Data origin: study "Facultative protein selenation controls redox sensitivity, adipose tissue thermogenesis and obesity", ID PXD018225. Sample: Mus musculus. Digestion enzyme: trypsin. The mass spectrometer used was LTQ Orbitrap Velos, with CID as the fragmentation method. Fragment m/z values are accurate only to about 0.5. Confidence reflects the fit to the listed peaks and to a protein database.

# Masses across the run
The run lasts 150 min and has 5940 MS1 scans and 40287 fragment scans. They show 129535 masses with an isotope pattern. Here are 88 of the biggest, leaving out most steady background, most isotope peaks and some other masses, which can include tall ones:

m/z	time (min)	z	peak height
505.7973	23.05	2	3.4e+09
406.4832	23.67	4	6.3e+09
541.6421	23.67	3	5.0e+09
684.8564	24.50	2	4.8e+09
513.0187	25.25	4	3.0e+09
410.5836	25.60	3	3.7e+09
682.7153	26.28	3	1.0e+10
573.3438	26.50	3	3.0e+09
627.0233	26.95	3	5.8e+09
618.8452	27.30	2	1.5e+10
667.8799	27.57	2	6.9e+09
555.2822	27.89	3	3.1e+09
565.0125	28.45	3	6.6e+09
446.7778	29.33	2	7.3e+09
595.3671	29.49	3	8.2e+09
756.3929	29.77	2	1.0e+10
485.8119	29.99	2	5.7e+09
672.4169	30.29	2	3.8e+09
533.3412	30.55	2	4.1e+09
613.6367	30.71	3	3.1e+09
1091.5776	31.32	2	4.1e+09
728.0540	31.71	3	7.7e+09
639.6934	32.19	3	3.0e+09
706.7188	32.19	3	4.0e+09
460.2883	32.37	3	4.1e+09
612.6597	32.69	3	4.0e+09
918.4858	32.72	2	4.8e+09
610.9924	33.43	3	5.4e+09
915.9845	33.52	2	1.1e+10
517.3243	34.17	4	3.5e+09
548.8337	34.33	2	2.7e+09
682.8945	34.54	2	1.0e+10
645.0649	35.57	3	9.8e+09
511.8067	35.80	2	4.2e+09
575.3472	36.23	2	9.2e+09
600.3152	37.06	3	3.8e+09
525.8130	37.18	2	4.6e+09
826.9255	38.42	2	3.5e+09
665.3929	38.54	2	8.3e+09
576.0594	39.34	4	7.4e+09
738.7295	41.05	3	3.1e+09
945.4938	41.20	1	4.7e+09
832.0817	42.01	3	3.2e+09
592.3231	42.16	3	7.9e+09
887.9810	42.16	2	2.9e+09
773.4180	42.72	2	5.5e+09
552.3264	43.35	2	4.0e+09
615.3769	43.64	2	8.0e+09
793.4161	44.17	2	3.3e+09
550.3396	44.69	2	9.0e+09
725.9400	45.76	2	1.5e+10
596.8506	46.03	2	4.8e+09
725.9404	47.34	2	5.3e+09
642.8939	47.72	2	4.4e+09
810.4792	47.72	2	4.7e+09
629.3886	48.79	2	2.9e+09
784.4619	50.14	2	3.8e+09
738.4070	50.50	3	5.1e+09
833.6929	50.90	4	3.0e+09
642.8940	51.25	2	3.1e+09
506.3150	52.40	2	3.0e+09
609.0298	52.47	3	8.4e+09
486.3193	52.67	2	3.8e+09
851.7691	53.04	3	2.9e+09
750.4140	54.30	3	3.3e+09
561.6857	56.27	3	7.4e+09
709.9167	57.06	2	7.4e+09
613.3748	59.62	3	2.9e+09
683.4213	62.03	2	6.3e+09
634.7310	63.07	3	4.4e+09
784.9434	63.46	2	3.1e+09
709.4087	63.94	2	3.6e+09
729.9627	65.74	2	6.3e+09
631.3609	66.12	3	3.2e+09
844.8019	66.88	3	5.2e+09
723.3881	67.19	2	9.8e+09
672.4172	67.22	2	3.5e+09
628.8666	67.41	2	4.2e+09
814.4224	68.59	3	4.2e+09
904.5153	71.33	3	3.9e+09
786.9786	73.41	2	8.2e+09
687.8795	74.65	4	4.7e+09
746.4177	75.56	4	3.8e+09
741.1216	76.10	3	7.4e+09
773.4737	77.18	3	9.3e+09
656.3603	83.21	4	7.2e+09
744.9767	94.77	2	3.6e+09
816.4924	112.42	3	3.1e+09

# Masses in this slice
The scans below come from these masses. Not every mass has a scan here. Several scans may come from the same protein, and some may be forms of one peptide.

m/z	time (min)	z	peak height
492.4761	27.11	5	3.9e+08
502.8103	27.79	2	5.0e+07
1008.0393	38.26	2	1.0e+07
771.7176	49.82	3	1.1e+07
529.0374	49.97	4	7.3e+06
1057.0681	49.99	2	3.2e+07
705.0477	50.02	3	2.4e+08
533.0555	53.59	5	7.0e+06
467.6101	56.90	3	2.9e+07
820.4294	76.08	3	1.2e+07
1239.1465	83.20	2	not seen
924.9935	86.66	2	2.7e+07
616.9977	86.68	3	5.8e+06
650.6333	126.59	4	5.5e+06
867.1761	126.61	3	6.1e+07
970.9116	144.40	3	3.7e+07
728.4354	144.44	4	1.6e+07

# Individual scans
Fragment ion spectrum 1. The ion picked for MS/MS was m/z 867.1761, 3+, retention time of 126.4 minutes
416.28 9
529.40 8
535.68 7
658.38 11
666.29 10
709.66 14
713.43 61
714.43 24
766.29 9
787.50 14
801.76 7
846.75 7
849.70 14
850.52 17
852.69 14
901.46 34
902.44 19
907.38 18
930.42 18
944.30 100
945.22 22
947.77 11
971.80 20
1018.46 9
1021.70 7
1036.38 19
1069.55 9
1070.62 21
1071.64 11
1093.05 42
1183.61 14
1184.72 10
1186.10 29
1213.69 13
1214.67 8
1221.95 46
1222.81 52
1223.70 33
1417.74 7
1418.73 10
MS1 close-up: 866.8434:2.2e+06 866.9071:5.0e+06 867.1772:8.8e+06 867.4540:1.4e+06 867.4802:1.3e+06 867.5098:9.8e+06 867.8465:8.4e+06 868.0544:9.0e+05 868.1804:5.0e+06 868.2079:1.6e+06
Peak labels:
713.43	y(7)
1070.62	y(8)
666.29	y(10) 2+
1417.74	y(11)
709.66	y(11) 2+
766.29	y(12) 2+
801.76	y(13) 2+
850.52	y(14) 2+
907.38	y(15) 2+
971.80	y(16) 2+
1036.38	y(17) 2+
1093.05	y(18) 2+
416.28	b(1)
529.40	b(2)
658.38	b(3)
787.50	b(4)
901.46	b(5)
1069.55	b(7)
944.30	b(12) 2+
1213.69	b(18) 2+
714.43	y(7) iso1
902.44	b(5) iso1
1071.64	y(8) iso1
Rank 1: [TMT6plex]-WIEENPALSFLK[TMT6plex]PGILTGR
Conf.: near certain
Lower-ranked matches: none found

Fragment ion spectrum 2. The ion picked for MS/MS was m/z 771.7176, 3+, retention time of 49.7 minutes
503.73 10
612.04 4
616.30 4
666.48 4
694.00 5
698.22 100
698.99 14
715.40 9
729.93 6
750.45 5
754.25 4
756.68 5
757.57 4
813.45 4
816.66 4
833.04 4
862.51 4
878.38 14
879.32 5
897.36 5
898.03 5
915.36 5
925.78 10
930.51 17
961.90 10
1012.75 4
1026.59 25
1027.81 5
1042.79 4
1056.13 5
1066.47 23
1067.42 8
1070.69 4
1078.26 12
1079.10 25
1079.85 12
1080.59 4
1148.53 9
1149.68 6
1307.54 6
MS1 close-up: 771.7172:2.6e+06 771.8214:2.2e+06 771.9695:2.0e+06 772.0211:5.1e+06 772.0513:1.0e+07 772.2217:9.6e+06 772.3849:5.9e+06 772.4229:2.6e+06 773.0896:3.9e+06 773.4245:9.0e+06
Peak labels:
503.73	y(6) 2+
616.30	b(3)
715.40	b(4)
862.51	b(5)
1307.54	b(9)
833.04	b(10) 2+
897.36	b(11) 2+
961.90	b(12) 2+
1026.59	b(13) 2+
Rank 1: [TMT6plex]-AC[Nethylmaleimide]SVFQMADK[TMT6plex]EEESR
Conf.: very likely
Lower-ranked matches: none found

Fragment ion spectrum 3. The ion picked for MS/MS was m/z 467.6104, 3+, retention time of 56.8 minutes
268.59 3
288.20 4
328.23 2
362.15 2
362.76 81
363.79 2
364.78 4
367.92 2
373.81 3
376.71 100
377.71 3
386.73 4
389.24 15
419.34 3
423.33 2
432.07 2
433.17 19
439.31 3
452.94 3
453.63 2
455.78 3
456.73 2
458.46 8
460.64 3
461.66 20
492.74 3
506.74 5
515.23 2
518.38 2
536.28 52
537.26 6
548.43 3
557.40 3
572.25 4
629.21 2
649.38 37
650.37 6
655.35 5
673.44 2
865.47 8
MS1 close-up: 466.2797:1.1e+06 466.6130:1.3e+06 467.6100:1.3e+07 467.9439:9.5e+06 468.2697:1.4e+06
Peak labels:
288.20	y(2)
389.24	y(3)
536.28	y(4)
649.38	y(5)
373.81	y(6) 2+
458.46	b(2)
515.23	b(3)
572.25	b(4)
655.35	b(5)
376.71	b(6) 2+
865.47	b(7)
433.17	b(7) 2+
506.74	b(8) 2+
557.40	b(9) 2+
548.43	b(9)-H2O 2+
461.66	precursor-H2O 3+
537.26	y(4) iso1
650.37	y(5) iso1
Rank 1: [TMT6plex]-VEGGT[Dehydrated]PLFTLR
Conf.: very likely
Lower-ranked matches: none found

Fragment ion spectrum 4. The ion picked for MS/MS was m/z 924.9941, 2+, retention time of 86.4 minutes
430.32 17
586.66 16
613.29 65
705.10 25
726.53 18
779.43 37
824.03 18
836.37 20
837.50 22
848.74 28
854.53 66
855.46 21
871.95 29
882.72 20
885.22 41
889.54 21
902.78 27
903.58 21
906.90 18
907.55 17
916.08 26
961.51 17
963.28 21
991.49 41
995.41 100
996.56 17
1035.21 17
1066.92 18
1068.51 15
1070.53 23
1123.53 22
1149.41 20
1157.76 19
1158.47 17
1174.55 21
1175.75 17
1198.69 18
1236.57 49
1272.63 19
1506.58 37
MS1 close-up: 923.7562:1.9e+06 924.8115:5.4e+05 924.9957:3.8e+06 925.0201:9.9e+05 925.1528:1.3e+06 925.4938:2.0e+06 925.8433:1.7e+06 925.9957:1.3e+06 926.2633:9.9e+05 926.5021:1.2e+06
Peak labels:
613.29	y(5)
726.53	y(6)
854.53	y(7)
1070.53	y(9)
1272.63	y(11)
1506.58	y(13)
430.32	b(2)
779.43	b(5)
995.41	b(7)
1123.53	b(8)
1236.57	b(9)
837.50	y(7)-NH3
916.08	precursor-H2O 2+
855.46	y(7) iso1
996.56	b(7) iso1
Rank 1: [TMT6plex]-ISFSDTDQLPPPFR
Conf.: near certain
Lower-ranked matches: none found

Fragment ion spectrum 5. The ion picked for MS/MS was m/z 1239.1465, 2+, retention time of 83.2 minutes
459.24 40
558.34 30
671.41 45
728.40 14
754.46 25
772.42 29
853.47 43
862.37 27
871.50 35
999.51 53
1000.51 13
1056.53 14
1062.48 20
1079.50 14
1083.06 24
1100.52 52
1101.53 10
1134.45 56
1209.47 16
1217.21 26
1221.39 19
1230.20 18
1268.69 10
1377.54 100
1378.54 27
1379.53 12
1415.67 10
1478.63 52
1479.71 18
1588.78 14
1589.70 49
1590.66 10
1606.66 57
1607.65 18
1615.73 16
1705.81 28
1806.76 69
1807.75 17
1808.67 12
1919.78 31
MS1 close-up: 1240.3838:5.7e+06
Peak labels:
862.37	y(8)
1062.48	y(10)
1209.47	y(11)
1377.54	y(13)
1478.63	y(14)
1606.66	y(15)
1705.81	y(16)
1806.76	y(17)
1919.78	y(18)
459.24	b(2)
558.34	b(3)
671.41	b(4)
772.42	b(5)
871.50	b(6)
999.51	b(7)
1100.52	b(8)
1268.69	b(10)
1415.67	b(11)
1615.73	b(13)
1588.78	y(15)-H2O
1589.70	y(15)-NH3
754.46	b(5)-H2O
853.47	b(6)-H2O or y(16) 2+
1230.20	precursor-H2O 2+
1000.51	b(7) iso1
1101.53	b(8) iso1
1378.54	y(13) iso1
1479.71	y(14) iso1
1590.66	y(15)-NH3 iso1
1607.65	y(15) iso1
1807.75	y(17) iso1
Rank 1: [TMT6plex]-NDVITVQTPAFAESVTEGDVR
Conf.: near certain
Lower-ranked matches: none found

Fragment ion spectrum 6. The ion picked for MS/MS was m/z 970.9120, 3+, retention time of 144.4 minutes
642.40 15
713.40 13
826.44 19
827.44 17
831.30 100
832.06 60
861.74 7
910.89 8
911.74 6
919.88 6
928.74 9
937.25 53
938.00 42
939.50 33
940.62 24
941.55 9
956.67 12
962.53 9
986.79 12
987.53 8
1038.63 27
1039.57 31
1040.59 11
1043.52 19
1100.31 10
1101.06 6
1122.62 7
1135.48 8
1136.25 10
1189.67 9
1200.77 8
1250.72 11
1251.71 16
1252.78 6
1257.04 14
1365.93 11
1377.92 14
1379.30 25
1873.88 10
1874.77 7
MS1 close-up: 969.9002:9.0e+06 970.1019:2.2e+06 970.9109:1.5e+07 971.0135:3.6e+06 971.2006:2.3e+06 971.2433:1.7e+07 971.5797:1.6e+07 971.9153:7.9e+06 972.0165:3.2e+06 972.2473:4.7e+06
Peak labels:
1189.67	y(11)
831.30	y(14) 2+
937.25	y(16) 2+
986.79	y(17) 2+
1043.52	y(18) 2+
1135.48	y(20) 2+
642.40	b(4)
713.40	b(5)
826.44	b(6)
939.50	b(7)
1038.63	b(8)
1250.72	b(10)
861.74	b(13) 2+
910.89	b(14) 2+
1122.62	b(19)-H2O 2+
940.62	b(7) iso1
Rank 1: [TMT6plex]-GIIEALLVPDGGK[TMT6plex]VEGGTPLFTLR
Conf.: very likely
Lower-ranked matches: none found

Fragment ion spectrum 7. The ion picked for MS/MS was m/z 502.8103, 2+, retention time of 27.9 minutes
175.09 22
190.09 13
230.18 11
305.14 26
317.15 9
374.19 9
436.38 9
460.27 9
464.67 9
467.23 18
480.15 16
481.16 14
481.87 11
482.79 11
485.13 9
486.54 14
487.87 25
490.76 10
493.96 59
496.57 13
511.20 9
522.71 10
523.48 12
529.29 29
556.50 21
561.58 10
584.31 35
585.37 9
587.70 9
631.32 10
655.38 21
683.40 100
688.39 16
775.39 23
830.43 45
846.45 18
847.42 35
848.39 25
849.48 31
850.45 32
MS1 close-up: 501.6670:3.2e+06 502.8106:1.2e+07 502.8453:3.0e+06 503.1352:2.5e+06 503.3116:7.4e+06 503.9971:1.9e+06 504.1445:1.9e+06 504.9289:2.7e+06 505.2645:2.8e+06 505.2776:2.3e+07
Peak labels:
175.09	y(1)
631.32	y(5)
688.39	y(6)
317.15	b(1)
374.19	b(2)
584.31	b(4)
683.40	b(5)
830.43	b(6)
305.14	y(2)-NH3
655.38	a(5)
493.96	precursor-H2O 2+
585.37	b(4) iso1
Rank 1: [TMT6plex]-SGPLVFR
Conf.: very likely
Lower-ranked matches: none found

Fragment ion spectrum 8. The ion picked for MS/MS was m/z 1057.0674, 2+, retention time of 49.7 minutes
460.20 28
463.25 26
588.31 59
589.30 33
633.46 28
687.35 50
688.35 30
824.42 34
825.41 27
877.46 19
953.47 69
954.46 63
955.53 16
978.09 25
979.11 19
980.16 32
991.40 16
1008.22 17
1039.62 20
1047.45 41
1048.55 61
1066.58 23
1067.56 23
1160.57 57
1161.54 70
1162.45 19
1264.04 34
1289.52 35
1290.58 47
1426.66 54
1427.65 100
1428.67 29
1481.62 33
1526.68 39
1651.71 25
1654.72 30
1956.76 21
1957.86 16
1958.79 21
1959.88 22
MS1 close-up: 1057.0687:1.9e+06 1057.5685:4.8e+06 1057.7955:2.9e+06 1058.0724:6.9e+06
Peak labels:
463.25	y(2)
633.46	y(4)
1047.45	y(7)
1160.57	y(8)
1289.52	y(9)
1426.66	y(10)
877.46	y(13) 2+
460.20	b(2)
588.31	b(3)
687.35	b(4)
824.42	b(5)
953.47	b(6)
1066.58	b(7)
Rank 1: [TMT6plex]-MVQVHELGC[Nethylmaleimide]EGISK[TMT6plex]
Conf.: near certain
Lower-ranked matches: none found

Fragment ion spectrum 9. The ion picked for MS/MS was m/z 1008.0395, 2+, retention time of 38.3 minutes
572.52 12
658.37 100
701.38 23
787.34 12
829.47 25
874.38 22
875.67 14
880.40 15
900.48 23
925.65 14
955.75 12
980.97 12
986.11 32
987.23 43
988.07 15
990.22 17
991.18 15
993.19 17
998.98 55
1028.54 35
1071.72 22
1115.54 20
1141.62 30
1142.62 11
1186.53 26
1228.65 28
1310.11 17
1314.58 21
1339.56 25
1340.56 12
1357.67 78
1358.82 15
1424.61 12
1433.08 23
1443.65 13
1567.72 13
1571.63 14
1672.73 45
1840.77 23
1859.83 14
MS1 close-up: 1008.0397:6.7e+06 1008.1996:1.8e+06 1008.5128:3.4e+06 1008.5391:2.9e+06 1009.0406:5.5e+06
Peak labels:
658.37	y(6)
787.34	y(7)
874.38	y(8)
1115.54	y(10)
1186.53	y(11)
1314.58	y(12)
1443.65	y(13)
1571.63	y(14)
1672.73	y(15)
572.52	b(3)
701.38	b(4)
829.47	b(5)
900.48	b(6)
1028.54	b(7)
1141.62	b(8)
1228.65	b(9)
1357.67	b(10)
1567.72	b(12)
998.98	precursor-H2O 2+
1142.62	b(8) iso1
1358.82	b(10) iso1
Rank 1: [TMT6plex]-LTQEQAQLSEPLGTDR
Conf.: near certain
Lower-ranked matches: none found

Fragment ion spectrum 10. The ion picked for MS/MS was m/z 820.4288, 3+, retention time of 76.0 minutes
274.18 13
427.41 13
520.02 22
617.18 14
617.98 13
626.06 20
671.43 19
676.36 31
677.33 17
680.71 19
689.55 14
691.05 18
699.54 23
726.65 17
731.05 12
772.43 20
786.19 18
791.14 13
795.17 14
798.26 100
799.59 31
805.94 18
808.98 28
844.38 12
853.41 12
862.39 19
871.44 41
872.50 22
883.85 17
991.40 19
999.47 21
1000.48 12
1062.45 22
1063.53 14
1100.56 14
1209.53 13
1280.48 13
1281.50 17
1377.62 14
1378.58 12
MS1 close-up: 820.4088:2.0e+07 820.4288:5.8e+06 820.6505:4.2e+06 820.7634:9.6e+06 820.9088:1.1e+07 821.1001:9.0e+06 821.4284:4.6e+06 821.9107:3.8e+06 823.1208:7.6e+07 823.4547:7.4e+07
Relative to scan 5, the neutral mass is about 18.01 Da lighter. Recurring here: scan 5's b(4), b(5), b(6), b(7), y(8), y(10), y(11) and y(13).
Peak labels:
274.18	y(2)
676.36	y(6)
862.39	y(8)
991.40	y(9)
1062.45	y(10)
1209.53	y(11)
1280.48	y(12)
1377.62	y(13)
689.55	y(13) 2+
731.05	y(14) 2+
795.17	y(15) 2+
671.43	b(4)
772.43	b(5)
871.44	b(6)
999.47	b(7)
626.06	b(10) 2+
699.54	b(11) 2+
799.59	b(13) 2+
853.41	b(6)-H2O
844.38	y(16) 2+ or y(8)-H2O
677.33	y(6) iso1
872.50	b(6) iso1
1000.48	b(7) iso1
1063.53	y(10) iso1
1378.58	y(13) iso1
Rank 1: [TMT6plex]-NDVITVQT[Dehydrated]PAFAESVTEGDVR
Conf.: very likely
Lower-ranked matches: none found

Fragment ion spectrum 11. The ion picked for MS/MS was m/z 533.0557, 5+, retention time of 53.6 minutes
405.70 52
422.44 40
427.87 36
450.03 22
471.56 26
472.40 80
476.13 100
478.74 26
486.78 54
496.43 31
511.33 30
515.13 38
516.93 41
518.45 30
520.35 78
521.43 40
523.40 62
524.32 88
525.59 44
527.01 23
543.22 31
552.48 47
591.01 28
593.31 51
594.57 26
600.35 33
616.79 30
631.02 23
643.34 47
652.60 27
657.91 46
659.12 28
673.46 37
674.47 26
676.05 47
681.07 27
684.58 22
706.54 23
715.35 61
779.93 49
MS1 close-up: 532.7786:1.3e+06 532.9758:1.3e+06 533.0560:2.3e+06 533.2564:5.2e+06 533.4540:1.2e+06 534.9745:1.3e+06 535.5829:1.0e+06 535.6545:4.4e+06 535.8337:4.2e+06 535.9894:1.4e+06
Peak labels:
496.43	y(4)
593.31	y(5)
478.74	y(8) 2+
552.48	y(9) 2+
616.79	y(10) 2+
450.03	y(11) 3+
657.91	b(8) 2+
715.35	b(9) 2+
779.93	b(10) 2+
706.54	y(6) or b(9)-H2O 2+
Rank 1: [TMT6plex]-M[Oxidation]HDC[Nethylmaleimide]DINDDEFLHLPAHLR
Conf.: near certain
Lower-ranked matches: none found

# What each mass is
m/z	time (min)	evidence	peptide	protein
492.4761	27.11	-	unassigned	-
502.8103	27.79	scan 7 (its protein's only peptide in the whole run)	[TMT6plex]-SGPLVFR	Tmem87b (rests on one peptide)
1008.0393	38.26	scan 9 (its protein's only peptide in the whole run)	[TMT6plex]-LTQEQAQLSEPLGTDR	Ifi207 (rests on one peptide)
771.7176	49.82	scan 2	[TMT6plex]-AC[Nethylmaleimide]SVFQMADK[TMT6plex]EEESR	Rigi
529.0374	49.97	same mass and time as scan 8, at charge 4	[TMT6plex]-MVQVHELGC[Nethylmaleimide]EGISK[TMT6plex]	Sec23a
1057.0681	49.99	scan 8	[TMT6plex]-MVQVHELGC[Nethylmaleimide]EGISK[TMT6plex]	Sec23a
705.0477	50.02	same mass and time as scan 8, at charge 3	[TMT6plex]-MVQVHELGC[Nethylmaleimide]EGISK[TMT6plex]	Sec23a
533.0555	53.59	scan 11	[TMT6plex]-M[Oxidation]HDC[Nethylmaleimide]DINDDEFLHLPAHLR	Timm29
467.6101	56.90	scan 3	[TMT6plex]-VEGGT[Dehydrated]PLFTLR	Dlst
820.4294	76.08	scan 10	[TMT6plex]-NDVITVQT[Dehydrated]PAFAESVTEGDVR	Dlst
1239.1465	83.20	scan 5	[TMT6plex]-NDVITVQTPAFAESVTEGDVR	Dlst
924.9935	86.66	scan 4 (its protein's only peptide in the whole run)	[TMT6plex]-ISFSDTDQLPPPFR	Vps13d (rests on one peptide)
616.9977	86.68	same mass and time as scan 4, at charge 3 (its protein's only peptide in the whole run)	[TMT6plex]-ISFSDTDQLPPPFR	Vps13d (rests on one peptide)
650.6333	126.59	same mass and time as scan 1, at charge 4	[TMT6plex]-WIEENPALSFLK[TMT6plex]PGILTGR	Rigi
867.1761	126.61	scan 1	[TMT6plex]-WIEENPALSFLK[TMT6plex]PGILTGR	Rigi
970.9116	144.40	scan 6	[TMT6plex]-GIIEALLVPDGGK[TMT6plex]VEGGTPLFTLR	Dlst
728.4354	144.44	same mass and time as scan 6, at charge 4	[TMT6plex]-GIIEALLVPDGGK[TMT6plex]VEGGTPLFTLR	Dlst

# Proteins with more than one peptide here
- Scans 1 and 2: 2 peptides of Antiviral innate immune response receptor RIG-I (Rigi, Q6Q899). These scans cover residues 520-534 and 647-665 of its 926 residues.
- Scans 3, 5, 6 and 10: 3 peptides of Dihydrolipoyllysine-residue succinyltransferase component of 2-oxoglutarate dehydrogenase complex, mitochondrial (Dlst, Q9D2G2). These scans cover residues 69-89 and 122-145 of its 454 residues.